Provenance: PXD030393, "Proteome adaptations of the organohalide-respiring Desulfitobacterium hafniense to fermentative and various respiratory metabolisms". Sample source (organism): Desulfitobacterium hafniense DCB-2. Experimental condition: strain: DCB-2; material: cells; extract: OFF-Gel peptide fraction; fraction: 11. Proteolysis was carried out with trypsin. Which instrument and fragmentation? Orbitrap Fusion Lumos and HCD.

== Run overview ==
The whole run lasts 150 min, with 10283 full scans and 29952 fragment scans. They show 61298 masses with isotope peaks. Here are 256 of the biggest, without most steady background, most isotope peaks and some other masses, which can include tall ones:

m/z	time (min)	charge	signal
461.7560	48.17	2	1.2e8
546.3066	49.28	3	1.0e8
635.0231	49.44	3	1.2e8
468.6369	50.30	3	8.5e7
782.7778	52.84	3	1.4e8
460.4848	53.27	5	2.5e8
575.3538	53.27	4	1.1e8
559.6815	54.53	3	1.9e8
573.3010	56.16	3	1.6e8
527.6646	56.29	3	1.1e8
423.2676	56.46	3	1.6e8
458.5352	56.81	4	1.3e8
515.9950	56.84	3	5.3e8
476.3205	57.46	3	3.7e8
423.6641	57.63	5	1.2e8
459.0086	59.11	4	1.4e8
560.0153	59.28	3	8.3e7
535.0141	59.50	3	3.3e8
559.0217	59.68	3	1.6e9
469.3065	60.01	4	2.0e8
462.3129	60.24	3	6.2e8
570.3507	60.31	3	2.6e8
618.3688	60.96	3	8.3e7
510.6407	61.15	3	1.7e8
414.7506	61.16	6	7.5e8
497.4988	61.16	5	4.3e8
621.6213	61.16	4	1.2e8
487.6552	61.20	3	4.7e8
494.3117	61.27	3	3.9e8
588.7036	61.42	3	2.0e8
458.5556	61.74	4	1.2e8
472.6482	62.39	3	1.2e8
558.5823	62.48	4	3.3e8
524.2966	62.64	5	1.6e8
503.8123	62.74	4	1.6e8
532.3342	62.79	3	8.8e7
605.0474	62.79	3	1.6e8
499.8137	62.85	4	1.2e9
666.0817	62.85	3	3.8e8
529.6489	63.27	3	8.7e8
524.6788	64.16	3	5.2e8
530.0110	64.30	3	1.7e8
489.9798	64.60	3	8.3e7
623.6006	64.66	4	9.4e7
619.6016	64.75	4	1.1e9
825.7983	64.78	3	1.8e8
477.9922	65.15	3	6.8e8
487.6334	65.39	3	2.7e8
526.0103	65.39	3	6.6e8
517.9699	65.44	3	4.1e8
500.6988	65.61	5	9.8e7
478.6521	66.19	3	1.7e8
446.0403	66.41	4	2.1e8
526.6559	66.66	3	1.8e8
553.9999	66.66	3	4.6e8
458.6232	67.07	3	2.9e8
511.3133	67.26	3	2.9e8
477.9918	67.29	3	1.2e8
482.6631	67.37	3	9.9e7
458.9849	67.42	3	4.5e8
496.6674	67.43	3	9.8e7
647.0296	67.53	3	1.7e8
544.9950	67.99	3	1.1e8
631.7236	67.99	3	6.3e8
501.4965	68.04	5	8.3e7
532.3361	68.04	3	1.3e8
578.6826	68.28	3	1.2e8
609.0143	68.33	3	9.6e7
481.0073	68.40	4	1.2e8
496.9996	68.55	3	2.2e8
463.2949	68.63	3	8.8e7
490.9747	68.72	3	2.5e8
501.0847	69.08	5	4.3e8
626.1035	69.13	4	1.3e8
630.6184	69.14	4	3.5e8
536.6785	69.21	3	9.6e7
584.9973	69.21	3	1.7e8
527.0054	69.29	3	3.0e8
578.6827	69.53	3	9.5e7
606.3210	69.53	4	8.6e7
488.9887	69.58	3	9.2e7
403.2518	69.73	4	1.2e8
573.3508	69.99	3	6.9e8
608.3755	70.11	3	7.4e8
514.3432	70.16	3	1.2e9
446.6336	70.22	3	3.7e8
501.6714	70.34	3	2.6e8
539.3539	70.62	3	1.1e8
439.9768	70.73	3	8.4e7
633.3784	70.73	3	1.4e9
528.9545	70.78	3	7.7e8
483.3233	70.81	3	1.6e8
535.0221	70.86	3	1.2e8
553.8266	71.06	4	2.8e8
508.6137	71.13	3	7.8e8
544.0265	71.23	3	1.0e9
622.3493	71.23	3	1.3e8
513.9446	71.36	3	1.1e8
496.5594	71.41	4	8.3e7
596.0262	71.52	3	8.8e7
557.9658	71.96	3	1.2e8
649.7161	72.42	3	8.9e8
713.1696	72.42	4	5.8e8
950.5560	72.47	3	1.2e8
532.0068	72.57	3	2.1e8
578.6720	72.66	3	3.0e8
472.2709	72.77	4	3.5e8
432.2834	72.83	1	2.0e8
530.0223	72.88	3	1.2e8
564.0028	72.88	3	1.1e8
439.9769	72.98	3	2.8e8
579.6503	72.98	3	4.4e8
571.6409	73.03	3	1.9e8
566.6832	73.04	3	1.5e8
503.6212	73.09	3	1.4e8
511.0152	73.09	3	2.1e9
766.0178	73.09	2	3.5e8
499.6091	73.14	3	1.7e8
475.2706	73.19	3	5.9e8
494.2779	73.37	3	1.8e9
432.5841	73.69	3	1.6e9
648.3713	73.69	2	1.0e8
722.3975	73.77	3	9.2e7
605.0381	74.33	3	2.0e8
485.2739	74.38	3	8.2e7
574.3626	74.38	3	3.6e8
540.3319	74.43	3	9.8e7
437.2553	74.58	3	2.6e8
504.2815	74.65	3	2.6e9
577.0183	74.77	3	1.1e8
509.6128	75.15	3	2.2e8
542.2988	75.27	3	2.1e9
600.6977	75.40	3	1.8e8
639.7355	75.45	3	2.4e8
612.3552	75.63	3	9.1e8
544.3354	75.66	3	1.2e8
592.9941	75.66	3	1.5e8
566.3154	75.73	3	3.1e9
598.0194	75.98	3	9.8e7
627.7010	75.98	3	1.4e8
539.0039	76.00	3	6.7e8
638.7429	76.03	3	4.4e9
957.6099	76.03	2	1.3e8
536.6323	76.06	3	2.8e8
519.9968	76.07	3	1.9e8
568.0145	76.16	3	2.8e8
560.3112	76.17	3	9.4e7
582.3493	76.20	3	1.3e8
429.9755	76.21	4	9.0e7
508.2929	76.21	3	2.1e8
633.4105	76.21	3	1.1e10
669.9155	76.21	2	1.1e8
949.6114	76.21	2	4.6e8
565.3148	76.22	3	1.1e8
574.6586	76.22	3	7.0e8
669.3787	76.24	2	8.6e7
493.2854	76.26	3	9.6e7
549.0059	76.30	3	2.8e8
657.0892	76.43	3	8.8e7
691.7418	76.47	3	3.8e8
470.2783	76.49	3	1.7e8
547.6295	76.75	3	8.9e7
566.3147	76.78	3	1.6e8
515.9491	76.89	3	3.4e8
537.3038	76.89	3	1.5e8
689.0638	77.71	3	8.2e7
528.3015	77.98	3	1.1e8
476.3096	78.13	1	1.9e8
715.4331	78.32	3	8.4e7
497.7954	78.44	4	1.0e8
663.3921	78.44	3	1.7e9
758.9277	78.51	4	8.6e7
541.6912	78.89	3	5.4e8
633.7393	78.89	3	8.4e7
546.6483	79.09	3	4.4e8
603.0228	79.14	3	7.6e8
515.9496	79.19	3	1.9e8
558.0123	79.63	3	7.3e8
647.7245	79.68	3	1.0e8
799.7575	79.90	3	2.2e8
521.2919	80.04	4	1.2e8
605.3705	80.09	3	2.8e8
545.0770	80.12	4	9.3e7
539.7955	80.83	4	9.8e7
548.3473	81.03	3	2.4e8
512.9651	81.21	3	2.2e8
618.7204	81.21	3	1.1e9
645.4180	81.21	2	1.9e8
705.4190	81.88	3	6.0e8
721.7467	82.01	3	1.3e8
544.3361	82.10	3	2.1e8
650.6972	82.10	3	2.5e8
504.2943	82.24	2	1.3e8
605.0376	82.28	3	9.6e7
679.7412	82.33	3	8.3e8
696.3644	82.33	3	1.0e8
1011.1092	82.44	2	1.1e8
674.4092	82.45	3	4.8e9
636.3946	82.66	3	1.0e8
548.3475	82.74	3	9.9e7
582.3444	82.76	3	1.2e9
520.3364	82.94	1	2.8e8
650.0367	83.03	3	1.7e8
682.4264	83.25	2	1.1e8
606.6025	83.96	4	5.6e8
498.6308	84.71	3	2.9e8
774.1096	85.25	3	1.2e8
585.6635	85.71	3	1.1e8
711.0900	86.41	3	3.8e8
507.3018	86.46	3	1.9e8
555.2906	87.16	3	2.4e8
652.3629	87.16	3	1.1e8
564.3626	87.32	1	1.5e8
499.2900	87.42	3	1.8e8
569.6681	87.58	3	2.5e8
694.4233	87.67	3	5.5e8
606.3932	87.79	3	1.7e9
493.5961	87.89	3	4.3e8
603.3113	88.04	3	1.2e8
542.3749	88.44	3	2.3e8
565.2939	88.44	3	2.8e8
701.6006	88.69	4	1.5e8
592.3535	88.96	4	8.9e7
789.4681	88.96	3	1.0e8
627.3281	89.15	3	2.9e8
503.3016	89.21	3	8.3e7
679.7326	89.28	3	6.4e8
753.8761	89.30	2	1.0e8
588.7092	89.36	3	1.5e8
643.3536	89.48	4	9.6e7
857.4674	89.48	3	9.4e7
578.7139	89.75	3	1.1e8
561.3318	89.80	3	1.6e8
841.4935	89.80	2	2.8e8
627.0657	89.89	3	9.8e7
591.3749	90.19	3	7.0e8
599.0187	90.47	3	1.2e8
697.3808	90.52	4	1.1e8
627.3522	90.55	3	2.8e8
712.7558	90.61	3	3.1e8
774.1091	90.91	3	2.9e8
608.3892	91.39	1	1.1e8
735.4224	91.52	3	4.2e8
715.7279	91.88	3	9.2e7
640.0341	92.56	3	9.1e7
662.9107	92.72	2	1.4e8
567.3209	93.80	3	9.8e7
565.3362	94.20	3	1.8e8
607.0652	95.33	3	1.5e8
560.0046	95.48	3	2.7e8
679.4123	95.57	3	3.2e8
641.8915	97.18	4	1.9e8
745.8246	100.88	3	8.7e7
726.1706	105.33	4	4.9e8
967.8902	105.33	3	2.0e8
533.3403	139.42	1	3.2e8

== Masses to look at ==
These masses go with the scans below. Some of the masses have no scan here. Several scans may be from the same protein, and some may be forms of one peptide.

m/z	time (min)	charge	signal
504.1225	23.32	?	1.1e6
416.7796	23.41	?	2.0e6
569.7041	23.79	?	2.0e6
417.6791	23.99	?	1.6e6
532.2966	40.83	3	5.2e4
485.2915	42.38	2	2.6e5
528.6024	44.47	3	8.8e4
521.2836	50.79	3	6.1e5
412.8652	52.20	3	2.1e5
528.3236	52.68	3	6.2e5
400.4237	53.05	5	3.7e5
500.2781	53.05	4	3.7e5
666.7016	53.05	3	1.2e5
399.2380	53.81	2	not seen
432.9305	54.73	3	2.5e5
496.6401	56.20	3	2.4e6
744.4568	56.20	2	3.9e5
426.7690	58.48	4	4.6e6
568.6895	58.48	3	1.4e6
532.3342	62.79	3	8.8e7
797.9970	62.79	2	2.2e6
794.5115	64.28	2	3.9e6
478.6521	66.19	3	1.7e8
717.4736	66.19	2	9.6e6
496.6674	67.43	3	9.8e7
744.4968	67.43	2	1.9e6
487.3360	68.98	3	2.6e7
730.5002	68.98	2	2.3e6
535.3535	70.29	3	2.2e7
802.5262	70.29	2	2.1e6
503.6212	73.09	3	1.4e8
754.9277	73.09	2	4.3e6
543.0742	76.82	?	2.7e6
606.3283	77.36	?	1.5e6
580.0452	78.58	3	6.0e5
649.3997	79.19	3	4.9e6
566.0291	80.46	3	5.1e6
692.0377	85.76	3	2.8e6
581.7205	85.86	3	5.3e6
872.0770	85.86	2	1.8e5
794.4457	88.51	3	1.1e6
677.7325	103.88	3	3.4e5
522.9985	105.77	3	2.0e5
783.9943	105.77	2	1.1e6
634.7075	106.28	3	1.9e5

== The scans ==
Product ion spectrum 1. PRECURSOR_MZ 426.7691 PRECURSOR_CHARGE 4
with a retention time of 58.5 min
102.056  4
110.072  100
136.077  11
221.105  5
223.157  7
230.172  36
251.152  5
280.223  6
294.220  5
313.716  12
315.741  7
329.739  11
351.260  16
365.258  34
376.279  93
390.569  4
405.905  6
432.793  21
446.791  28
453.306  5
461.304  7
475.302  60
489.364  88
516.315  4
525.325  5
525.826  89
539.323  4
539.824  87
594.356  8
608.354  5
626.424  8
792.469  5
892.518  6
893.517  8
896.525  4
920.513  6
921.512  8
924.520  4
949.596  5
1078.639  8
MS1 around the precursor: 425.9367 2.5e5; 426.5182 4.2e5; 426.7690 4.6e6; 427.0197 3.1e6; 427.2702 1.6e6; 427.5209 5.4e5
Peaks accounted for: {"Imm-E": 102.056, "Imm-H": 110.072, "Imm-Y": 136.077, "internal HL-28": 223.157, "tag ion": 230.172, "internal HL": 251.152, "b1(2+)": 294.220, "y3(2+)": 313.716, "b2(2+)": 329.739, "b3(2+)": 365.258, "y1": 376.279, "b7(3+)": 405.905, "b4(2+)": 446.791, "b5(2+)": 475.302, "y2": 489.364, "b6(2+)": 539.824, "b7(2+)": 608.354, "y3": 626.424, "b5": 949.596, "b6": 1078.639}
Call: [TMT6plex]-K[TMT6plex]AAYGEHLK[TMT6plex]
Confidence in the match: 0.99
Competing matches: n/a
From: Glucose-1-phosphate thymidylyltransferase (Dhaf_4472, B8FWH6)

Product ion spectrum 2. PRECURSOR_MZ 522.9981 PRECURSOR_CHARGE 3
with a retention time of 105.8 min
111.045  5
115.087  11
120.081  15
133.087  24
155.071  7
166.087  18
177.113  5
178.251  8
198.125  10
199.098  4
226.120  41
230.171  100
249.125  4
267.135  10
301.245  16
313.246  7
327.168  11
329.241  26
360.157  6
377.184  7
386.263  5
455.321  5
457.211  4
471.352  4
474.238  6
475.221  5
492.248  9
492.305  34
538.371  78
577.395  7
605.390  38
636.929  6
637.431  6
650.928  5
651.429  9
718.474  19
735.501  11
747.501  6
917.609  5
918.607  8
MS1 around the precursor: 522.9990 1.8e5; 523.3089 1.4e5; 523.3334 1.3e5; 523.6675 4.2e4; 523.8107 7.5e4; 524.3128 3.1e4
Peaks accounted for: {"Imm-F": 120.081, "y1": 166.087, "internal PQ-28": 198.125, "internal PQ": 226.120, "tag ion": 230.171, "y2-18": 249.125, "y2": 267.135, "a1": 301.245, "internal PQT": 327.168, "b1": 329.241, "y3-18": 377.184, "internal K[TMT6plex]P": 455.321, "internal LK[TMT6plex]": 471.352, "y4-18": 474.238, "y4-17": 475.221, "y4": 492.248, "b2": 492.305, "b5(2+)": 538.371, "a3": 577.395, "b3": 605.390, "b7(2+)": 650.928, "b7(2+) iso1": 651.429, "b4": 718.474, "internal YLLK[TMT6plex]": 747.501}
Call: [TMT6plex]-VYLLK[TMT6plex]PQTF
Confidence in the match: 0.99
Competing matches: n/a
From: Peptidyl-tRNA hydrolase (pth, B8FZA5)

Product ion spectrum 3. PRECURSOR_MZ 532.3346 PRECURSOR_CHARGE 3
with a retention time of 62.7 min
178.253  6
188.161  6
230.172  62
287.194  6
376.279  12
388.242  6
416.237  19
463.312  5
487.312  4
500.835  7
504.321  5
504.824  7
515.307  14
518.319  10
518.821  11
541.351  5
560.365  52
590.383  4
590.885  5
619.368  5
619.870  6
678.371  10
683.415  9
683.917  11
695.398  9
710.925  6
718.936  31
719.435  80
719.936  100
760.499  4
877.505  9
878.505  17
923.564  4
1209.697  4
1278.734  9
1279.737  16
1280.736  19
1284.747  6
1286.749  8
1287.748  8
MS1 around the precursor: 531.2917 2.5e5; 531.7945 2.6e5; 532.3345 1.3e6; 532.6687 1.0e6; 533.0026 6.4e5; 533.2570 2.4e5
Peaks accounted for: {"tag ion": 230.172, "b1": 287.194, "y1": 376.279, "a2": 388.242, "b2": 416.237, "y2": 463.312, "a3": 487.312, "b3": 515.307, "b5(2+)": 518.319, "b5(2+) iso1": 518.821, "y3": 560.365, "y6(2+)": 590.383, "y6(2+) iso1": 590.885, "b4": 678.371}
Call: [TMT6plex]-GEVYK[TMT6plex]PSK[TMT6plex]
Confidence in the match: 0.99
Competing matches: n/a
From: DUF4317 family protein (Dhaf_2494, B8FUA8)

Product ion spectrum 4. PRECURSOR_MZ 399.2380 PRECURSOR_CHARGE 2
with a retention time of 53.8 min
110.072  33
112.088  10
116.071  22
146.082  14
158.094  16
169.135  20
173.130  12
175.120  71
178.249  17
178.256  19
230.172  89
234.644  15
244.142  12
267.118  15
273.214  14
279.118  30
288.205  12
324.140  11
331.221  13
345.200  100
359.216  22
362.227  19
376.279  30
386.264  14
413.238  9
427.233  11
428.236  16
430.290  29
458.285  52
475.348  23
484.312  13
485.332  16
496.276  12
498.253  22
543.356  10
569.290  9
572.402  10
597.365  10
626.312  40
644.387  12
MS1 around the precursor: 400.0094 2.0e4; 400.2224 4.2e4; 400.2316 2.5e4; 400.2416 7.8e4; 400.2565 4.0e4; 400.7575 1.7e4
Peaks accounted for: no ion series assigned
Call: unknown

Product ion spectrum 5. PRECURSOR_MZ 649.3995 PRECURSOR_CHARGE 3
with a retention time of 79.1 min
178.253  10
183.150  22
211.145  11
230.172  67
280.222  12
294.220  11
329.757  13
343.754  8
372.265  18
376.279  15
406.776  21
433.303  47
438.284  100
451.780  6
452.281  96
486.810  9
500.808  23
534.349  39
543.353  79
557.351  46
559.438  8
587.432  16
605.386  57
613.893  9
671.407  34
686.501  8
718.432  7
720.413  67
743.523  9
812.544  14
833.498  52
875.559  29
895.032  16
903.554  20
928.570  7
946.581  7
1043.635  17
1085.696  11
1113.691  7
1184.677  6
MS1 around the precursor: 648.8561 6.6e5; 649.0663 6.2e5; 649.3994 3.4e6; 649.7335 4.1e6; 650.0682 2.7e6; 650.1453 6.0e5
Peaks accounted for: {"internal PI-28": 183.150, "internal PI": 211.145, "tag ion": 230.172, "b1(2+)": 294.220, "b2(2+)": 343.754, "b3(2+)": 372.265, "y1": 376.279, "y2": 433.303, "b4(2+)": 452.281, "b5(2+)": 500.808, "y3": 534.349, "b6(2+)": 557.351, "a1": 559.438, "b1": 587.432, "y4": 605.386, "b7(2+)": 613.893, "b8(2+)": 671.407, "b2": 686.501, "y5": 720.413, "b3": 743.523, "y6": 833.498, "a4": 875.559, "b4": 903.554, "y7-18": 928.570, "y7": 946.581, "y8": 1043.635, "a6": 1085.696, "b6": 1113.691}
Call: [TMT6plex]-K[TMT6plex]VGC[Carbamidomethyl]PIIDATGK[TMT6plex]
Confidence in the match: 0.99
Competing matches: n/a
From: Putative pyruvate, phosphate dikinase regulatory protein (Dhaf_4252, B8FUI8) (or a close relative)

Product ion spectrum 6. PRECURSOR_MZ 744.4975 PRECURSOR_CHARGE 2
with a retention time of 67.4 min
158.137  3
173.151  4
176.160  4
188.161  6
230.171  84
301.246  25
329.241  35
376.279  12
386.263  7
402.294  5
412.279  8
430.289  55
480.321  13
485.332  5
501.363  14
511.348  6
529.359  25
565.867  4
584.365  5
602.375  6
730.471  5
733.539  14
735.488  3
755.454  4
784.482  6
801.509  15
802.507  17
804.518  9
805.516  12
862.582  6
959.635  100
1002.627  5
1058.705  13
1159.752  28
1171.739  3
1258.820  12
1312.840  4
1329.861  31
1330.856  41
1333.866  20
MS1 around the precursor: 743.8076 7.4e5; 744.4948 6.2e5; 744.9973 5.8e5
Peaks accounted for: {"tag ion": 230.171, "a1": 301.246, "b1": 329.241, "y1": 376.279, "a2": 402.294, "b2-18": 412.279, "b2": 430.289, "y4(2+)": 480.321, "a3": 501.363, "b3-18": 511.348, "b3": 529.359, "internal PEK[TMT6plex]": 584.365, "y2": 733.539, "p-18(2+)": 735.488, "b5": 755.454, "y3": 862.582, "y4": 959.635, "y5": 1058.705, "y6": 1159.752}
Call: [TMT6plex]-VTVPEK[TMT6plex]K[TMT6plex]
Confidence in the match: 0.95
Competing matches: n/a
From: ATP synthase subunit beta (atpD, B8FZ34)

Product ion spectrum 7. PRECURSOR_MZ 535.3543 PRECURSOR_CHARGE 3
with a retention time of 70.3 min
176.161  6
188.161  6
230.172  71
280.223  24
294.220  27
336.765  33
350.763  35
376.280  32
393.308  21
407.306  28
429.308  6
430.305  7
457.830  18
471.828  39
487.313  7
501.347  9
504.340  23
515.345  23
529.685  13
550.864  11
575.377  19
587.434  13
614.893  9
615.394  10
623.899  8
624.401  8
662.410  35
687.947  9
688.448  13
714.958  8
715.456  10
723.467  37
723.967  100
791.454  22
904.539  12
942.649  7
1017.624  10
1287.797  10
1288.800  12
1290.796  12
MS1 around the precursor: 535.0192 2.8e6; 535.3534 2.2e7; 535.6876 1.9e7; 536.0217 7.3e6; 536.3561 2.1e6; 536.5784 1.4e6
Peaks accounted for: {"tag ion": 230.172, "b1(2+)": 294.220, "b2(2+)": 350.763, "y1": 376.280, "b3(2+)": 407.306, "b4(2+)": 471.828, "y2-17": 487.313, "y2": 504.340, "b5(2+)": 515.345, "p-17(3+)": 529.685, "b6(2+)": 550.864, "y3": 575.377, "b1": 587.434, "b7(2+)": 614.893, "b7(2+) iso1": 615.394, "y4": 662.410, "y5": 791.454, "y6": 904.539, "b4": 942.649, "y7": 1017.624}
Call: [TMT6plex]-K[TMT6plex]LLESAQK[TMT6plex]
Confidence in the match: 0.99
Competing matches: n/a
From: Glucose-1-phosphate thymidylyltransferase (Dhaf_4472, B8FWH6)

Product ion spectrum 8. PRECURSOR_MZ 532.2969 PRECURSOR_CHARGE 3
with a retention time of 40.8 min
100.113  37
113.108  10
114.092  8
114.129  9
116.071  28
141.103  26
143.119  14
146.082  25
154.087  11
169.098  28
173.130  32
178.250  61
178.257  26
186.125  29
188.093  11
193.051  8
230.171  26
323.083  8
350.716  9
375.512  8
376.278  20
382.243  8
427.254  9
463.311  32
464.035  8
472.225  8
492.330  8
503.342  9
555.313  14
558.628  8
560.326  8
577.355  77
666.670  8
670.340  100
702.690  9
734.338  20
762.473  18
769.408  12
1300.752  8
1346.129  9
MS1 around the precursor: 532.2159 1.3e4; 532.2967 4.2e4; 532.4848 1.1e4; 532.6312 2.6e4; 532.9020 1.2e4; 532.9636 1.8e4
Peaks accounted for: no ion series assigned
Call: unassigned

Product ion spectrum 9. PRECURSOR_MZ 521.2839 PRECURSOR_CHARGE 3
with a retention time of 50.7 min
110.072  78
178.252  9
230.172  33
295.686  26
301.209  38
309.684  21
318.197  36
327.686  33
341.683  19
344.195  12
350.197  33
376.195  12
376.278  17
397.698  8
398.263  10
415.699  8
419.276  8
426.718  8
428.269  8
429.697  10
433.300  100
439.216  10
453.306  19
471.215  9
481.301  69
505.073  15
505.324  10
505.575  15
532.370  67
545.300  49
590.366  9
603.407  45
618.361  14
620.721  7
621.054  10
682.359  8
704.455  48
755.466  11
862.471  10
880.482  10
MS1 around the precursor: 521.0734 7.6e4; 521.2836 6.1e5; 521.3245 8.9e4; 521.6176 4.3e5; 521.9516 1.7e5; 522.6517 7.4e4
Peaks accounted for: {"Imm-H": 110.072, "tag ion": 230.172, "b1": 301.209, "y1": 376.278, "b2": 398.263, "b5(2+)": 429.697, "y2": 433.300, "b6-18(2+)": 471.215, "b3-64": 481.301, "y3": 532.370, "b3": 545.300, "y4": 603.407, "y5": 704.455}
Call: [TMT6plex]-APM[Oxidation]H[Oxidation]C[Carbamidomethyl]TAVGK[TMT6plex]
Confidence in the match: 0.45
Competing matches: n/a
From: Glycerol operon regulatory protein (Dhaf_4386, B8FVI9), if the peptide is right

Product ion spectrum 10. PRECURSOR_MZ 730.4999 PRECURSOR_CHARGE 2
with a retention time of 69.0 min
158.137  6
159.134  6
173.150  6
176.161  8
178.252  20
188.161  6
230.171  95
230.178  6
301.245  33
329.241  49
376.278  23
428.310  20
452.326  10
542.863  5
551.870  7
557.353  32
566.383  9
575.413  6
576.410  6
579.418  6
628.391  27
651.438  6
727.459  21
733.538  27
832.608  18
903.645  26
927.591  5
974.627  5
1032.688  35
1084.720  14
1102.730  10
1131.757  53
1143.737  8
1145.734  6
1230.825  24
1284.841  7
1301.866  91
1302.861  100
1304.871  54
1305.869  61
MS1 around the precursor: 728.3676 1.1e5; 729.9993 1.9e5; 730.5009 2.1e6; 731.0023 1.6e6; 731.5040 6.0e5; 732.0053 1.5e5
Peaks accounted for: {"tag ion": 230.171, "a1": 301.245, "b1": 329.241, "y1": 376.278, "b2": 428.310, "y4(2+)": 452.326, "b6(2+)": 542.863, "b3": 557.353, "y6(2+)": 566.383, "b4": 628.391, "b5": 727.459, "y2": 733.538, "y3": 832.608, "y4": 903.645, "y5": 1032.688, "b6": 1084.720, "y6": 1131.757}
Call: [TMT6plex]-VVEAVK[TMT6plex]K[TMT6plex]
Confidence in the match: 0.99
Competing matches: n/a
From: Stage 0 sporulation protein A homolog (Dhaf_4140, B8FTQ6)

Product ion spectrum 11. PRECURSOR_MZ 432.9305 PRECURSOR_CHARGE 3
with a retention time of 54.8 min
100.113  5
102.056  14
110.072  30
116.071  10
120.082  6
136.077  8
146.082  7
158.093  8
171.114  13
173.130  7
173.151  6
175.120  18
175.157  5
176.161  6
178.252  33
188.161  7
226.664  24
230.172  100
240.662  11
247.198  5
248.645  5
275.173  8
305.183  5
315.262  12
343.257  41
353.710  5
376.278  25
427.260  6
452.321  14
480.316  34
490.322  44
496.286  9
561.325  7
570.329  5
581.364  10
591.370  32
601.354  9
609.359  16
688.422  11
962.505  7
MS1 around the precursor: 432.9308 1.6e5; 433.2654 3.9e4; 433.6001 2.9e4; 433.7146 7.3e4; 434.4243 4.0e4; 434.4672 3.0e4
Peaks accounted for: {"Imm-E": 102.056, "Imm-H": 110.072, "tag ion": 230.172, "b2(2+)": 240.662, "b3(2+)": 305.183, "a1": 315.262, "b1": 343.257, "b4(2+)": 353.710, "y1": 376.278, "a2": 452.321, "b2": 480.316, "y3": 490.322, "a3": 581.364, "y4": 591.370, "b3": 609.359, "y5": 688.422}
Call: [TMT6plex]-LHEPTGGK[TMT6plex]
Confidence in the match: 0.98
Competing matches: n/a
From: Oligopeptide/dipeptide ABC transporter, ATPase subunit (Dhaf_3017, B8FZX9)

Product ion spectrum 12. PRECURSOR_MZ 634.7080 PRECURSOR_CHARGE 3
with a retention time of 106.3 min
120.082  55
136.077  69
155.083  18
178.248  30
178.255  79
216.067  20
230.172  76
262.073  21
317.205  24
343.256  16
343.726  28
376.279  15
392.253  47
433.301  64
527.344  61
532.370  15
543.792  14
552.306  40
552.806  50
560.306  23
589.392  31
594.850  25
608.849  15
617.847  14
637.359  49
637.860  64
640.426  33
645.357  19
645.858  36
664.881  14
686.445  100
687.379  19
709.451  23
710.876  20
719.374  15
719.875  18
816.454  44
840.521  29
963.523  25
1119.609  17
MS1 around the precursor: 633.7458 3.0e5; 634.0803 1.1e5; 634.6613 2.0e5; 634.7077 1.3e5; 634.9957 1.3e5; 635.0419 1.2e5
Peaks accounted for: no ion series assigned
Call: not identified

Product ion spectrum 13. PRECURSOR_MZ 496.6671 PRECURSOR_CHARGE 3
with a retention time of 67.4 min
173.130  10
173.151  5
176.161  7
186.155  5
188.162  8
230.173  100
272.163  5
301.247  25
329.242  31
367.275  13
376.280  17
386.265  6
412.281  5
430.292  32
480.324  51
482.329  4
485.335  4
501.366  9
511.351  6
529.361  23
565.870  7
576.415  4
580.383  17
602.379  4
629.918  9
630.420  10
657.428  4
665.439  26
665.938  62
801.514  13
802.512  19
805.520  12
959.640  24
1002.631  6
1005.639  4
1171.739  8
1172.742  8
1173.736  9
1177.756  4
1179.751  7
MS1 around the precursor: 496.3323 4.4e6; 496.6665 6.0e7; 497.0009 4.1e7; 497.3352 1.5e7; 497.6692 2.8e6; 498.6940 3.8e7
Same neutral mass as scan 6, in a different charge state and at about the same time. Recurring here: that scan's b1, b2, b3, y1, y4 and y4(2+).
Peaks accounted for: {"tag ion": 230.173, "a1": 301.247, "b1": 329.242, "y2(2+)": 367.275, "y1": 376.280, "b2-18": 412.281, "b2": 430.292, "y4(2+)": 480.324, "a3": 501.366, "b3-18": 511.351, "b3": 529.361, "y6(2+)": 580.383, "y4": 959.640}
Call: [TMT6plex]-VTVPEK[TMT6plex]K[TMT6plex]
Confidence in the match: 0.85
Competing matches: n/a
From: ATP synthase subunit beta (atpD, B8FZ34)

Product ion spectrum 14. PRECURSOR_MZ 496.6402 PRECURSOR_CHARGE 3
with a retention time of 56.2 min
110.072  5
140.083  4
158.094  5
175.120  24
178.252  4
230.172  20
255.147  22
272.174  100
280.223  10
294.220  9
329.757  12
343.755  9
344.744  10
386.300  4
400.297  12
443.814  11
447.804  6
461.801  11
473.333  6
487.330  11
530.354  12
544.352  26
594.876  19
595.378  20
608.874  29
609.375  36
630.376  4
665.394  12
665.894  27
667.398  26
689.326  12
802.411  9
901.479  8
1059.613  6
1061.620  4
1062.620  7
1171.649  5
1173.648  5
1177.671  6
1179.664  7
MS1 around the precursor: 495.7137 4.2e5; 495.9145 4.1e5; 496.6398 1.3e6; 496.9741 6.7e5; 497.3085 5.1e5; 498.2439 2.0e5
Peaks accounted for: {"y1-17": 158.094, "y1": 175.120, "tag ion": 230.172, "y2-17": 255.147, "y2": 272.174, "b1(2+)": 294.220, "b2(2+)": 343.755, "b3(2+)": 400.297, "b4(2+)": 443.814, "b5(2+)": 487.330, "b6(2+)": 544.352, "b7(2+)": 608.874, "b7(2+) iso1": 609.375, "y6": 689.326, "y7": 802.411, "y8": 901.479}
Call: [TMT6plex]-K[TMT6plex]VLSSNEPR
Confidence in the match: 0.99
Competing matches: n/a
From: ATP-dependent endonuclease of the OLD family-like protein (Dhaf_4449, B8FVQ2)

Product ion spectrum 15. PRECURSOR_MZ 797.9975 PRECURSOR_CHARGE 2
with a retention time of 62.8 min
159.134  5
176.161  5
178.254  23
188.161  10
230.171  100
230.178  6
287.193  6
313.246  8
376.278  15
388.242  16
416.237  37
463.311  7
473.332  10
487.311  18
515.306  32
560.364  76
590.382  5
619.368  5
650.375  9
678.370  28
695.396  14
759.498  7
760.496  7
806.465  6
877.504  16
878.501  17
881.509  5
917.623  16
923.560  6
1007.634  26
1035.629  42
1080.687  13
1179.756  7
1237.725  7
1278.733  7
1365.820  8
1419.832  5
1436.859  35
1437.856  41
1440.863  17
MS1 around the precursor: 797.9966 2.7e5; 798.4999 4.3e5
Same neutral mass as scan 3, in a different charge state and at about the same time. Recurring here: that scan's b1, b2, b3, b4, y1, y2, y3 and y6(2+).
Peaks accounted for: {"tag ion": 230.171, "b1": 287.193, "y1": 376.278, "a2": 388.242, "b2": 416.237, "y2": 463.311, "a3": 487.311, "b3": 515.306, "y3": 560.364, "y6(2+)": 590.382, "a4": 650.375, "b4": 678.370, "y4": 917.623, "a5": 1007.634, "b5": 1035.629, "y5": 1080.687, "y6": 1179.756}
Call: [TMT6plex]-GEVYK[TMT6plex]PSK[TMT6plex]
Confidence in the match: 0.99
Competing matches: n/a
From: DUF4317 family protein (Dhaf_2494, B8FUA8)

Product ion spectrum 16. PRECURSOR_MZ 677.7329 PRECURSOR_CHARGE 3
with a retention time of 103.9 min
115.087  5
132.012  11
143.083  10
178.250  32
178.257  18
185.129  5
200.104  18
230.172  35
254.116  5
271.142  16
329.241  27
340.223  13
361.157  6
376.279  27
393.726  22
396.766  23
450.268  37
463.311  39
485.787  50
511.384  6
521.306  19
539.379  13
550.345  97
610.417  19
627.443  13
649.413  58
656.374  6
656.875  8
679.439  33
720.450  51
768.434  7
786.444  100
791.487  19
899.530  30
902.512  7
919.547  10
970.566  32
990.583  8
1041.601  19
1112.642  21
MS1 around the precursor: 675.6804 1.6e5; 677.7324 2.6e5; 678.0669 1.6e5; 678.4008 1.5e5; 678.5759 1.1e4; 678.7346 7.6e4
Peaks accounted for: {"internal AA-28": 115.087, "internal AA": 143.083, "internal IA": 185.129, "internal AQ": 200.104, "tag ion": 230.172, "internal AAQ": 271.142, "b1": 329.241, "y1": 376.279, "y2": 463.311, "y3": 550.345, "y4": 649.413, "y5": 720.450, "b5-18": 768.434, "b5": 786.444, "y6": 791.487, "b6": 899.530, "y7-17": 902.512, "y7": 919.547, "b7": 970.566, "y8": 990.583, "b8": 1041.601, "b9": 1112.642}
Call: [TMT6plex]-VP[Oxidation]IAC[Carbamidomethyl]LAAAQAAVSSK[TMT6plex]
Confidence in the match: 0.35
Competing matches: n/a
From: Pyruvate, phosphate dikinase (Dhaf_4251, B8FUI7), if the peptide is right

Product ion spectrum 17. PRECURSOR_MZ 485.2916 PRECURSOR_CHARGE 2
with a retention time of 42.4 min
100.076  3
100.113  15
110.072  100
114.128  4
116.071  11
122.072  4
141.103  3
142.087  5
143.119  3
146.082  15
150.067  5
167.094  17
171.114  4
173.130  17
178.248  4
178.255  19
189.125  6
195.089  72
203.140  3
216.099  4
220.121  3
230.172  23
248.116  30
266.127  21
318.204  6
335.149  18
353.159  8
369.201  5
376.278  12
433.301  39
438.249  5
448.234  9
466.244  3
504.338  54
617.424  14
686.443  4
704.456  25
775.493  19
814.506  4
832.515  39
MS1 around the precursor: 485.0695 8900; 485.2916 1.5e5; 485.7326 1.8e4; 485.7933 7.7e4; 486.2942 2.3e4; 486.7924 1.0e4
Peaks accounted for: {"Imm-H": 110.072, "a2": 167.094, "b2": 195.089, "internal GAS": 216.099, "tag ion": 230.172, "b3-18": 248.116, "b3": 266.127, "b4-18": 335.149, "b4": 353.159, "y1": 376.278, "y2": 433.301, "a5": 438.249, "b5-18": 448.234, "b5": 466.244, "y3": 504.338, "y4": 617.424, "y5-18": 686.443, "y5": 704.456, "y6": 775.493, "y7-18": 814.506, "y7": 832.515}
Call: HGASIAGK[TMT6plex]
Confidence in the match: 0.99
Competing matches: n/a
From: Ribonuclease J (rnj, B8FQY7)

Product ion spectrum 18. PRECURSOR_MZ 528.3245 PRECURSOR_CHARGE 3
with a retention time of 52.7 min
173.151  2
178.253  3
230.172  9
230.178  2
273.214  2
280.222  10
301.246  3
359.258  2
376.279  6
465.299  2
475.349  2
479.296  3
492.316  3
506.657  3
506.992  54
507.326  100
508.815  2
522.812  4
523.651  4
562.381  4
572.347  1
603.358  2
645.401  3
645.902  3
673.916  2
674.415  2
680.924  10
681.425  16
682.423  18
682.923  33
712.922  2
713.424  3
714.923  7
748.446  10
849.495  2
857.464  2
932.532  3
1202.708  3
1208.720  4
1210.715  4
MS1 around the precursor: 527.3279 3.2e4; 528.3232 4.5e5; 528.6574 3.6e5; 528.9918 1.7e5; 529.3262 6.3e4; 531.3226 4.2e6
Peaks accounted for: {"tag ion": 230.172, "y1": 376.279, "y2": 475.349, "p-64(3+)": 506.992, "p-64(3+) iso1": 507.326, "y3": 562.381, "y5": 748.446, "y6": 849.495, "y7-64": 932.532}
Call: [TMT6plex]-K[TMT6plex]M[Oxidation]TGESVK[TMT6plex]
Confidence in the match: 0.90
Competing matches: n/a
From: Extracellular solute-binding protein family 5 (Dhaf_0337, B8G0Y5)

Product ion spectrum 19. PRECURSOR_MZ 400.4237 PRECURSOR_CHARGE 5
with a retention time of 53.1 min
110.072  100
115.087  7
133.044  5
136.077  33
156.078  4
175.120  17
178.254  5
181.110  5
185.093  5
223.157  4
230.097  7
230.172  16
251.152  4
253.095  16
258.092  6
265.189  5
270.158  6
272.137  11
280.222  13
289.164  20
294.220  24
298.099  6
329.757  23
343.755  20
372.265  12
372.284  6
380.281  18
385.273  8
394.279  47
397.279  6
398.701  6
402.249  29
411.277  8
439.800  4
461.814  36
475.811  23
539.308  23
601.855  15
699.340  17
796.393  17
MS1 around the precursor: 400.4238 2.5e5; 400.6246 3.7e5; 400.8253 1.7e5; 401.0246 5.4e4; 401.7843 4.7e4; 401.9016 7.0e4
Peaks accounted for: {"Imm-H": 110.072, "Imm-C(cam)": 133.044, "Imm-Y": 136.077, "y1": 175.120, "internal HL-28": 223.157, "internal PC[Carbamidomethyl]-28": 230.097, "tag ion": 230.172, "internal HL": 251.152, "internal HD": 253.095, "internal PC[Carbamidomethyl]": 258.092, "y4(2+)": 270.158, "y2-17": 272.137, "y2": 289.164, "b1(2+)": 294.220, "internal C[Carbamidomethyl]H": 298.099, "b2(2+)": 343.755, "b3-18(2+)": 385.273, "b3(2+)": 394.279, "y6(2+)": 398.701, "y3": 402.249, "b4(2+)": 475.811, "y4": 539.308, "b6(2+)": 601.855, "y5": 699.340, "y6": 796.393}
Call: [TMT6plex]-K[TMT6plex]VTYHDPC[Carbamidomethyl]HLNR
Confidence in the match: 0.99
Competing matches: n/a
From: Glycolate oxidase iron-sulfur subunit (Dhaf_4517, B8FWM0)

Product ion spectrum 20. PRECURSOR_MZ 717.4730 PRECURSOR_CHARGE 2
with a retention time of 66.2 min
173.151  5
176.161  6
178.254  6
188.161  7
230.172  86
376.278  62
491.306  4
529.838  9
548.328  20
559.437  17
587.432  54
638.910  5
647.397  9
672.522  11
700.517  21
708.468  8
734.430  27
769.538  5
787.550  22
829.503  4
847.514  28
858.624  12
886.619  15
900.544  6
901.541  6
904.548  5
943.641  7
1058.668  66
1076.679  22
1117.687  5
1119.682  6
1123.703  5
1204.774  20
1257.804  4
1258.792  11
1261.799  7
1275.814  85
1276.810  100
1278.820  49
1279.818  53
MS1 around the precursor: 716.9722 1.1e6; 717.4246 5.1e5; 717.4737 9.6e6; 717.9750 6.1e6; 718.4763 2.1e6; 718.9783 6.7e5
Peaks accounted for: {"tag ion": 230.172, "y1": 376.278, "y2": 491.306, "b6(2+)": 529.838, "y3": 548.328, "a1": 559.437, "b1": 587.432, "y4": 647.397, "a2": 672.522, "b2": 700.517, "p-18(2+)": 708.468, "y5": 734.430, "b3-18": 769.538, "b3": 787.550, "y6-18": 829.503, "y6": 847.514, "a4": 858.624, "b4": 886.619, "b5": 943.641, "b6": 1058.668}
Call: [TMT6plex]-K[TMT6plex]ISVGDK[TMT6plex]
Confidence in the match: 0.99
Competing matches: n/a
From: DNA-directed RNA polymerase subunit beta (rpoB, B8G1V8)

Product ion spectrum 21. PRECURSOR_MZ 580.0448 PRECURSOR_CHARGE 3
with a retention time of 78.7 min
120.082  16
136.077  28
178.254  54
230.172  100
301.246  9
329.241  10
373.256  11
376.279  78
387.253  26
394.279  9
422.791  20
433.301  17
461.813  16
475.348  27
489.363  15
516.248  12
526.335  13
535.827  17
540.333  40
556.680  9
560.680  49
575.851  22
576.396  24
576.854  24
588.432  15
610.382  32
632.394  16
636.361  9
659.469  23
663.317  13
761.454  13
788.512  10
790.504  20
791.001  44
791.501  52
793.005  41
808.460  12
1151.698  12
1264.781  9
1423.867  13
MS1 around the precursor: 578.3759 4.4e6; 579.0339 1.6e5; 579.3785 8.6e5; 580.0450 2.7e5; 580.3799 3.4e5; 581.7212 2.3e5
Peaks accounted for: {"Imm-Y": 136.077, "tag ion": 230.172, "a1": 301.246, "b1": 329.241, "y1": 376.279, "b3(2+)": 394.279, "y2": 475.348, "b5(2+)": 540.333, "b6(2+)": 575.851, "y3": 588.432, "b7(2+)": 632.394, "y4": 659.469, "y5": 788.512}
Call: [TMT6plex]-VK[TMT6plex]TYEAIVK[TMT6plex]
Confidence in the match: 0.99
Competing matches: n/a
From: DNA-directed RNA polymerase subunit beta (rpoB, B8G1V8)

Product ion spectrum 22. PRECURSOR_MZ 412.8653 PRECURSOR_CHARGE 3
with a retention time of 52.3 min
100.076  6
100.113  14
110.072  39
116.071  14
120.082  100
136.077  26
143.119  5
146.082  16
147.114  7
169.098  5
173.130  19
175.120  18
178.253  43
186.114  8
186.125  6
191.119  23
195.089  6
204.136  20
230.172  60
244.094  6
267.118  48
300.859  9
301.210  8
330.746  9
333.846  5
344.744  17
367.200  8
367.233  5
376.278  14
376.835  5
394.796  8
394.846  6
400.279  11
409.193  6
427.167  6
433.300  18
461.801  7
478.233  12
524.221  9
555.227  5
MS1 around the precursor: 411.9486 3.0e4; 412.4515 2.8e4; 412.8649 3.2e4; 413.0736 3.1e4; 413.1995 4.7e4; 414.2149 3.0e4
Peaks accounted for: no ion series assigned
Call: no reliable match

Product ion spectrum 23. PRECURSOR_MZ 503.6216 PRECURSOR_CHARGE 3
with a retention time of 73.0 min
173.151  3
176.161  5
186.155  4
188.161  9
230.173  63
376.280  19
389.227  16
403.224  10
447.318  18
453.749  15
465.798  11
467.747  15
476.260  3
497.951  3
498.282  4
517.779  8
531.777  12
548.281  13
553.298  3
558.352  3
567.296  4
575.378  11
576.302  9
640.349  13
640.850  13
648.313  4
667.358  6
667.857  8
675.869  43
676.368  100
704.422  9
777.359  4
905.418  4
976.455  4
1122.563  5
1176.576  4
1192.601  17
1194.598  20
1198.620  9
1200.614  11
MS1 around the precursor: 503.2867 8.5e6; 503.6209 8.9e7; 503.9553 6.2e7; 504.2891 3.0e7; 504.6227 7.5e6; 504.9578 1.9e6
Peaks accounted for: {"tag ion": 230.173, "y1": 376.280, "y2": 447.318, "p-17(3+)": 497.951, "p-17(3+) iso1": 498.282, "y3-17": 558.352, "y3": 575.378, "y4": 704.422}
Call: [TMT6plex]-VFSEP[Oxidation]EQAK[TMT6plex]
Confidence in the match: 0.35
Competing matches: n/a
From: Phosphoribosylamine--glycine ligase (purD, B8FP07), if the peptide is right

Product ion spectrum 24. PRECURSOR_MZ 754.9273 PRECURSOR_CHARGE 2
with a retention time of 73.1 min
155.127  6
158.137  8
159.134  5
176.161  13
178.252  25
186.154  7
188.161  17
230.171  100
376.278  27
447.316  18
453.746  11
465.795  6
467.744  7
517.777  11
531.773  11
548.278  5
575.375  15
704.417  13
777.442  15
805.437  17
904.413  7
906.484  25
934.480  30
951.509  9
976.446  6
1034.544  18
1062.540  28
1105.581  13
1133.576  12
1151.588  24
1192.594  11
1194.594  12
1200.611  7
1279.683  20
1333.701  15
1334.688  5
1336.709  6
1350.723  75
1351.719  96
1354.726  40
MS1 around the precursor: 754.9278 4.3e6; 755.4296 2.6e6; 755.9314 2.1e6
Peaks accounted for: {"tag ion": 230.171, "y1": 376.278, "y2": 447.316, "y3": 575.375, "y4": 704.417, "a5": 777.442, "b5": 805.437, "a6": 906.484, "b6": 934.480, "a7": 1034.544, "b7": 1062.540, "a8": 1105.581, "b8": 1133.576}
Call: [TMT6plex]-VFSEP[Oxidation]EQAK[TMT6plex]
Confidence in the match: 0.55
Competing matches: n/a
From: Phosphoribosylamine--glycine ligase (purD, B8FP07), if the peptide is right

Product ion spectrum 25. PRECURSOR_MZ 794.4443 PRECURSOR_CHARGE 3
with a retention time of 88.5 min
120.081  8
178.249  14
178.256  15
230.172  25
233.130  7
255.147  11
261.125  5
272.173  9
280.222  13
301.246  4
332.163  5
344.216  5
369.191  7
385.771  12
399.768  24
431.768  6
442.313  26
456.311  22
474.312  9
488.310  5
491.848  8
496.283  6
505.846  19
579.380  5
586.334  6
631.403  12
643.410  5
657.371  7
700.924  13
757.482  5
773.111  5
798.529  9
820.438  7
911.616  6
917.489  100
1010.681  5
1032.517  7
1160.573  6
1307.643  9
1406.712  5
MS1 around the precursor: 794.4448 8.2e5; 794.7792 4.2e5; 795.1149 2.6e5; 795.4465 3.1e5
Peaks accounted for: {"Imm-F": 120.081, "tag ion": 230.172, "internal PY-28": 233.130, "y2-17": 255.147, "internal PY": 261.125, "y2": 272.173, "internal PYA": 332.163, "y3-17": 369.191, "b3(2+)": 431.768, "b4(2+)": 488.310, "y5": 586.334, "y6": 657.371, "p-64(3+)": 773.111, "b3-64": 798.529, "y7": 820.438, "b4-64": 911.616, "y8": 917.489, "b5-64": 1010.681, "y9": 1032.517, "y10": 1160.573, "y11": 1307.643, "y12": 1406.712}
Call: [TMT6plex]-K[TMT6plex]M[Oxidation]QIVFQDPYASLNPR
Confidence in the match: 0.99
Competing matches: n/a
From: Oligopeptide/dipeptide ABC transporter, ATPase subunit (Dhaf_3017, B8FZX9)

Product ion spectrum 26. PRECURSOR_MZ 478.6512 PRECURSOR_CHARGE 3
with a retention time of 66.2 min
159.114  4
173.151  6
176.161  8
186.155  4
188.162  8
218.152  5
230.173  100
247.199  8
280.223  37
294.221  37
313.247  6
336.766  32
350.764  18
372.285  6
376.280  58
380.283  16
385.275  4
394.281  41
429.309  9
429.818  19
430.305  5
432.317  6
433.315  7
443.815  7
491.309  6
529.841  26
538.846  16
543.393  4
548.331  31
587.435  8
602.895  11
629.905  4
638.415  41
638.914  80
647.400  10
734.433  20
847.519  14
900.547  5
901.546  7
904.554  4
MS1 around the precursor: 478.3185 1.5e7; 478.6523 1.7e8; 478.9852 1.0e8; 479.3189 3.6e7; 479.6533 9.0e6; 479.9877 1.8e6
The same neutral mass as scan 20, at another charge and at about the same time. Shared peaks include that scan's b1, b6(2+), y1, y2, y3, y4, y5 and y6.
Peaks accounted for: {"tag ion": 230.173, "b1(2+)": 294.221, "b2(2+)": 350.764, "y1": 376.280, "b3-18(2+)": 385.275, "b3(2+)": 394.281, "b4(2+)": 443.815, "y2": 491.309, "b6(2+)": 529.841, "y3": 548.331, "b1": 587.435, "y4": 647.400, "y5": 734.433, "y6": 847.519}
Call: [TMT6plex]-K[TMT6plex]ISVGDK[TMT6plex]
Confidence in the match: 0.99
Competing matches: n/a
From: DNA-directed RNA polymerase subunit beta (rpoB, B8G1V8)

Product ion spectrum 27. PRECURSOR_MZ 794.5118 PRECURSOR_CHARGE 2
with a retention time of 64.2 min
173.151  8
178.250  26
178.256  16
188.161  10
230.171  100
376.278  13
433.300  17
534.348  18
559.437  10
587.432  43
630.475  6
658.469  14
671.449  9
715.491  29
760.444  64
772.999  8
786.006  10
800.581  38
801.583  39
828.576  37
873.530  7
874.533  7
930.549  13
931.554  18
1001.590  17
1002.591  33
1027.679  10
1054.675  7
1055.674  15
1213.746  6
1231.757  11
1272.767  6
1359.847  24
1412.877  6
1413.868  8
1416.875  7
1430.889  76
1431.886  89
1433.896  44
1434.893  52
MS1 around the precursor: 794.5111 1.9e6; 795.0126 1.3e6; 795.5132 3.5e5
Peaks accounted for: {"tag ion": 230.171, "y1": 376.278, "y2": 433.300, "y3": 534.348, "a1": 559.437, "b1": 587.432, "a2": 630.475, "b2": 658.469, "b3": 715.491, "y5": 760.444, "a4": 800.581, "a4 iso1": 801.583, "b4": 828.576, "y6": 873.530, "y6 iso1": 874.533, "y7": 930.549, "y8": 1001.590, "b6": 1054.675}
Call: [TMT6plex]-K[TMT6plex]AGLPETGK[TMT6plex]
Confidence in the match: 0.99
Competing matches: n/a
From: DNA-directed RNA polymerase subunit beta (rpoB, B8G1V8)

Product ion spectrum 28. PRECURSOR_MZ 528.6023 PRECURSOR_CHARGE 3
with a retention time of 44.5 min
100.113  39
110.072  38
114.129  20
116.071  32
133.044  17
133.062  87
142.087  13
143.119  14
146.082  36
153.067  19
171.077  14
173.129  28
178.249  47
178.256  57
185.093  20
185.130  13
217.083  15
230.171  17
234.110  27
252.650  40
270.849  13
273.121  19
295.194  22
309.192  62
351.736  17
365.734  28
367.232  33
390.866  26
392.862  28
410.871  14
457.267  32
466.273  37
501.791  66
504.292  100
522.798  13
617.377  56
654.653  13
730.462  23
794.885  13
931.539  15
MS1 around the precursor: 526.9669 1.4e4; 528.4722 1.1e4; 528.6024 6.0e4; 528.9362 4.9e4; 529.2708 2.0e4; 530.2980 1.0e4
Peaks accounted for: {"Imm-H": 110.072, "Imm-C(cam)": 133.044, "y1": 133.062, "y2-17": 217.083, "tag ion": 230.171, "y2": 234.110, "b2(2+)": 252.650, "internal SNA": 273.121, "b3(2+)": 309.192, "b4(2+)": 365.734, "b1": 367.232, "b6-18(2+)": 457.267, "b6(2+)": 466.273, "b7(2+)": 501.791, "b2": 504.292, "b3": 617.377, "b4": 730.462, "b6": 931.539}
Call: [TMT6plex]-HHIISNASC[Carbamidomethyl]TTN
Confidence in the match: 0.65
Competing matches: [TMT6plex]-HHILSNASC[Carbamidomethyl]TTN (confidence 0.35)
Leucine and isoleucine cannot be told apart here.
From: Glyceraldehyde-3-phosphate dehydrogenase (Dhaf_2756, B8FWG9)

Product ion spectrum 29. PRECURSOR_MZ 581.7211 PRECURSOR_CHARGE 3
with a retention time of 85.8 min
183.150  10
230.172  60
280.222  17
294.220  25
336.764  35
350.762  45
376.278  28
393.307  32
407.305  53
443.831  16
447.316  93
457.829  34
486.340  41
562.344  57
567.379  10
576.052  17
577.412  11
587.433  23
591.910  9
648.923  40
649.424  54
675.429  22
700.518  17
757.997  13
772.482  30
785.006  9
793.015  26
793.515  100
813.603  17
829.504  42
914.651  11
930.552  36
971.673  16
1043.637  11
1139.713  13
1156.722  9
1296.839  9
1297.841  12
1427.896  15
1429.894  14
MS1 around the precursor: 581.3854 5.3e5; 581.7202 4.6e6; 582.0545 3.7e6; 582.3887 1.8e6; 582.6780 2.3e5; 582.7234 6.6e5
Peaks accounted for: {"tag ion": 230.172, "b1(2+)": 294.220, "b2(2+)": 350.762, "y1": 376.278, "b3(2+)": 407.305, "y2": 447.316, "b4(2+)": 457.829, "b5(2+)": 486.340, "y3": 562.344, "b1": 587.433, "b8(2+)": 648.923, "b8(2+) iso1": 649.424, "y4": 675.429, "b2": 700.518, "y5": 772.482, "b3": 813.603, "y6": 829.504, "b4": 914.651, "y7": 930.552, "b5": 971.673, "y8": 1043.637, "y9": 1156.722, "b8": 1296.839, "b8 iso1": 1297.841}
Call: [TMT6plex]-K[TMT6plex]LLTGPLDAK[TMT6plex]
Confidence in the match: 0.99
Competing matches: n/a
From: DUF4317 family protein (Dhaf_2494, B8FUA8)

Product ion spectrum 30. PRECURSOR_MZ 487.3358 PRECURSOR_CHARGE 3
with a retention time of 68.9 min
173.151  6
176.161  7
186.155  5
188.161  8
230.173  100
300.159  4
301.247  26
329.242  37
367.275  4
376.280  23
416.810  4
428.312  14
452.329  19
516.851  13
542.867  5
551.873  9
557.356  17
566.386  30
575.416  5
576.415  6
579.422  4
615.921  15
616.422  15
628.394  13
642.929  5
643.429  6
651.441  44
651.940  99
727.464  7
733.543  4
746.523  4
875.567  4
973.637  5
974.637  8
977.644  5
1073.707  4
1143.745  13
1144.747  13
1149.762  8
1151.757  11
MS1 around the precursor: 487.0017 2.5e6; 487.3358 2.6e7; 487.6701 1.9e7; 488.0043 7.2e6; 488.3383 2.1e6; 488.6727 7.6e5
The same neutral mass as scan 10, in a different charge state and at about the same time. Shared peaks include that scan's b3, b4, b5, b6(2+), y1, y2, y4(2+) and y6(2+).
Peaks accounted for: {"tag ion": 230.173, "internal VEA": 300.159, "a1": 301.247, "b1": 329.242, "y2(2+)": 367.275, "y1": 376.280, "y3(2+)": 416.810, "b2": 428.312, "y4(2+)": 452.329, "y5(2+)": 516.851, "b6(2+)": 542.867, "b3": 557.356, "y6(2+)": 566.386, "b4": 628.394, "b5": 727.464, "y2": 733.543}
Call: [TMT6plex]-VVEAVK[TMT6plex]K[TMT6plex]
Confidence in the match: 0.99
Competing matches: n/a
From: Stage 0 sporulation protein A homolog (Dhaf_4140, B8FTQ6)

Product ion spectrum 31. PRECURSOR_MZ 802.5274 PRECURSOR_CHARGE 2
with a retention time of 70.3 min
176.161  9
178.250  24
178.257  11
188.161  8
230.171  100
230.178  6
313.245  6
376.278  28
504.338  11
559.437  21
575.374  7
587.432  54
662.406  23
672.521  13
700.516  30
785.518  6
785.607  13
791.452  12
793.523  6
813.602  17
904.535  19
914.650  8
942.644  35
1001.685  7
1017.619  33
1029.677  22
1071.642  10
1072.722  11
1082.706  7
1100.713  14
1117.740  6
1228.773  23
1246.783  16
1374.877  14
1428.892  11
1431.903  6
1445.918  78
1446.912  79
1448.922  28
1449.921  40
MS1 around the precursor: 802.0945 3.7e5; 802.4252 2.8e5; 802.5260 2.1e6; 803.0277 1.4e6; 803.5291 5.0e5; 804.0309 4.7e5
The same neutral mass as scan 7, in a different charge state and at about the same time. Recurring here: scan 7's b4, y1, y2, y3, y4, y5, y6 and y7.
Peaks accounted for: {"tag ion": 230.171, "y1": 376.278, "y2": 504.338, "a1": 559.437, "y3": 575.374, "b1": 587.432, "y4": 662.406, "a2": 672.521, "b2": 700.516, "a3": 785.607, "y5": 791.452, "p-18(2+)": 793.523, "b3": 813.602, "y6": 904.535, "a4": 914.650, "b4": 942.644, "a5": 1001.685, "y7": 1017.619, "b5": 1029.677, "a6": 1072.722, "b6-18": 1082.706, "b6": 1100.713, "b7": 1228.773}
Call: [TMT6plex]-K[TMT6plex]LLESAQK[TMT6plex]
Confidence in the match: 0.99
Competing matches: n/a
From: Glucose-1-phosphate thymidylyltransferase (Dhaf_4472, B8FWH6)

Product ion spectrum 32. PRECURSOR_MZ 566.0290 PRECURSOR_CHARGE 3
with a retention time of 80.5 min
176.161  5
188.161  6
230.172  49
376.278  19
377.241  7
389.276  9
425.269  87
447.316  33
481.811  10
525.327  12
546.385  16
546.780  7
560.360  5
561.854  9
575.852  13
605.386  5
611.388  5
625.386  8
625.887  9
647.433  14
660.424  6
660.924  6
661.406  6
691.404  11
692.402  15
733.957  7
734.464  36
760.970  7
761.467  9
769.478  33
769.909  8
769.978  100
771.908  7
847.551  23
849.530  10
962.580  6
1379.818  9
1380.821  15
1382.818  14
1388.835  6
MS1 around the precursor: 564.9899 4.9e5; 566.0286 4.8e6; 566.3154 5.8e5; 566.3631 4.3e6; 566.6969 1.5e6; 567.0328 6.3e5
Peaks accounted for: {"tag ion": 230.172, "y1": 376.278, "b1": 377.241, "b3(2+)": 425.269, "y2": 447.316, "b4(2+)": 481.811, "b5(2+)": 525.327, "y3": 546.385, "b6(2+)": 575.852, "b7(2+)": 625.386, "b7(2+) iso1": 625.887, "y4": 647.433, "y8(2+)": 660.424, "y8(2+) iso1": 660.924, "y5": 734.464, "y6": 847.551, "b3": 849.530, "y7": 962.580}
Call: [TMT6plex]-FK[TMT6plex]DISTVAK[TMT6plex]
Confidence in the match: 0.99
Competing matches: n/a
From: YbaK/prolyl-tRNA synthetase associated region (Dhaf_4290, B8FUM5)

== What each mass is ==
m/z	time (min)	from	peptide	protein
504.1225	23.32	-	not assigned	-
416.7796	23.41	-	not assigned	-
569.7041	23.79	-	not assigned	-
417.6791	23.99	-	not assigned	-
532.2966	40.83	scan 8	not assigned	-
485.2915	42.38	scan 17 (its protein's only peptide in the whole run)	HGASIAGK[TMT6plex]	rnj (rests on one peptide)
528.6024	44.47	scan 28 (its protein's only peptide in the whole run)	[TMT6plex]-HHIISNASC[Carbamidomethyl]TTN (I or L uncertain)	Glyceraldehyde-3-phosphate dehydrogenase (B8FWG9) (rests on one peptide)
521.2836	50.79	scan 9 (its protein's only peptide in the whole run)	[TMT6plex]-APM[Oxidation]H[Oxidation]C[Carbamidomethyl]TAVGK[TMT6plex] (only a guess)	Glycerol operon regulatory protein (B8FVI9), if the peptide is right (rests on one peptide)
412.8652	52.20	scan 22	not assigned	-
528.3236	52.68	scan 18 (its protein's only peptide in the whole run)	[TMT6plex]-K[TMT6plex]M[Oxidation]TGESVK[TMT6plex]	Extracellular solute-binding protein family 5 (B8G0Y5) (rests on one peptide)
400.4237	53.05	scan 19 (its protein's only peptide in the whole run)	[TMT6plex]-K[TMT6plex]VTYHDPC[Carbamidomethyl]HLNR	Glycolate oxidase iron-sulfur subunit (B8FWM0) (rests on one peptide)
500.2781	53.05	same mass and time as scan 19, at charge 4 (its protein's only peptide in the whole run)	[TMT6plex]-K[TMT6plex]VTYHDPC[Carbamidomethyl]HLNR	Glycolate oxidase iron-sulfur subunit (B8FWM0) (rests on one peptide)
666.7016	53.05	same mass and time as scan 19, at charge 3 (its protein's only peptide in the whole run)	[TMT6plex]-K[TMT6plex]VTYHDPC[Carbamidomethyl]HLNR	Glycolate oxidase iron-sulfur subunit (B8FWM0) (rests on one peptide)
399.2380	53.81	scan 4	not assigned	-
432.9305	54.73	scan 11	[TMT6plex]-LHEPTGGK[TMT6plex]	Oligopeptide/dipeptide ABC transporter, ATPase subunit (B8FZX9)
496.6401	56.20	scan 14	[TMT6plex]-K[TMT6plex]VLSSNEPR	ATP-dependent endonuclease of the OLD family-like protein (B8FVQ2)
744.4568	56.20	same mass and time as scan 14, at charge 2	[TMT6plex]-K[TMT6plex]VLSSNEPR	ATP-dependent endonuclease of the OLD family-like protein (B8FVQ2)
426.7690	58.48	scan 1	[TMT6plex]-K[TMT6plex]AAYGEHLK[TMT6plex]	Glucose-1-phosphate thymidylyltransferase (B8FWH6)
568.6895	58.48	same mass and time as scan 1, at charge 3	[TMT6plex]-K[TMT6plex]AAYGEHLK[TMT6plex]	Glucose-1-phosphate thymidylyltransferase (B8FWH6)
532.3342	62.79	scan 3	[TMT6plex]-GEVYK[TMT6plex]PSK[TMT6plex]	DUF4317 family protein (B8FUA8)
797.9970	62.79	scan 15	[TMT6plex]-GEVYK[TMT6plex]PSK[TMT6plex]	DUF4317 family protein (B8FUA8)
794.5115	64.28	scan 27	[TMT6plex]-K[TMT6plex]AGLPETGK[TMT6plex]	rpoB
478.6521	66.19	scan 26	[TMT6plex]-K[TMT6plex]ISVGDK[TMT6plex]	rpoB
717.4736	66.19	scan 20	[TMT6plex]-K[TMT6plex]ISVGDK[TMT6plex]	rpoB
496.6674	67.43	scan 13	[TMT6plex]-VTVPEK[TMT6plex]K[TMT6plex]	atpD
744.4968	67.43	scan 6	[TMT6plex]-VTVPEK[TMT6plex]K[TMT6plex]	atpD
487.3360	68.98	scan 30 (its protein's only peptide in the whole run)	[TMT6plex]-VVEAVK[TMT6plex]K[TMT6plex]	Stage 0 sporulation protein A homolog (B8FTQ6) (rests on one peptide)
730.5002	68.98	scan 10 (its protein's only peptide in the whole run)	[TMT6plex]-VVEAVK[TMT6plex]K[TMT6plex]	Stage 0 sporulation protein A homolog (B8FTQ6) (rests on one peptide)
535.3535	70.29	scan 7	[TMT6plex]-K[TMT6plex]LLESAQK[TMT6plex]	Glucose-1-phosphate thymidylyltransferase (B8FWH6)
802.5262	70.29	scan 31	[TMT6plex]-K[TMT6plex]LLESAQK[TMT6plex]	Glucose-1-phosphate thymidylyltransferase (B8FWH6)
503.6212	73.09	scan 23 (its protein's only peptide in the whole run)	[TMT6plex]-VFSEP[Oxidation]EQAK[TMT6plex] (only a guess)	purD, if the peptide is right (rests on one peptide)
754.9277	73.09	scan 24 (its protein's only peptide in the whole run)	[TMT6plex]-VFSEP[Oxidation]EQAK[TMT6plex] (uncertain)	purD, if the peptide is right (rests on one peptide)
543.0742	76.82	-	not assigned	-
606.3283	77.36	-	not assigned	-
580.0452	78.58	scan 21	[TMT6plex]-VK[TMT6plex]TYEAIVK[TMT6plex]	rpoB
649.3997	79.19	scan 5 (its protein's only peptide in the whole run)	[TMT6plex]-K[TMT6plex]VGC[Carbamidomethyl]PIIDATGK[TMT6plex]	Dhaf_4252 (or a close relative) (rests on one peptide)
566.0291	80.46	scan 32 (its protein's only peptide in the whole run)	[TMT6plex]-FK[TMT6plex]DISTVAK[TMT6plex]	YbaK/prolyl-tRNA synthetase associated region (B8FUM5) (rests on one peptide)
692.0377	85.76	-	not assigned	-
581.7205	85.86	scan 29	[TMT6plex]-K[TMT6plex]LLTGPLDAK[TMT6plex]	DUF4317 family protein (B8FUA8)
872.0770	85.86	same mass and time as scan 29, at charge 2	[TMT6plex]-K[TMT6plex]LLTGPLDAK[TMT6plex]	DUF4317 family protein (B8FUA8)
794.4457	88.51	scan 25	[TMT6plex]-K[TMT6plex]M[Oxidation]QIVFQDPYASLNPR	Oligopeptide/dipeptide ABC transporter, ATPase subunit (B8FZX9)
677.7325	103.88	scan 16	[TMT6plex]-VP[Oxidation]IAC[Carbamidomethyl]LAAAQAAVSSK[TMT6plex] (only a guess)	Pyruvate, phosphate dikinase (B8FUI7), if the peptide is right
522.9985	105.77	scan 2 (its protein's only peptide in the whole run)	[TMT6plex]-VYLLK[TMT6plex]PQTF	pth (rests on one peptide)
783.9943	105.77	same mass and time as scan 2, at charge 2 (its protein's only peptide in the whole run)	[TMT6plex]-VYLLK[TMT6plex]PQTF	pth (rests on one peptide)
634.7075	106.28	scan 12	not assigned	-

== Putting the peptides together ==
- Scans 1, 7 and 31: 2 peptides of Glucose-1-phosphate thymidylyltransferase (Dhaf_4472, B8FWH6). These scans cover residues 265-272 and 275-283 of its 292 residues.
- Scans 3, 15 and 29: 2 peptides of DUF4317 family protein (Dhaf_2494, B8FUA8). These scans cover residues 62-71 and 128-135 of its 387 residues.
- Scans 11 and 25: 2 peptides of Oligopeptide/dipeptide ABC transporter, ATPase subunit (Dhaf_3017, B8FZX9). These scans cover residues 66-73 and 92-107 of its 326 residues.
- Scans 20, 21, 26 and 27: 3 peptides of DNA-directed RNA polymerase subunit beta (rpoB, B8G1V8). These scans cover residues 820-826, 908-916 and 1009-1017 of its 1115 residues.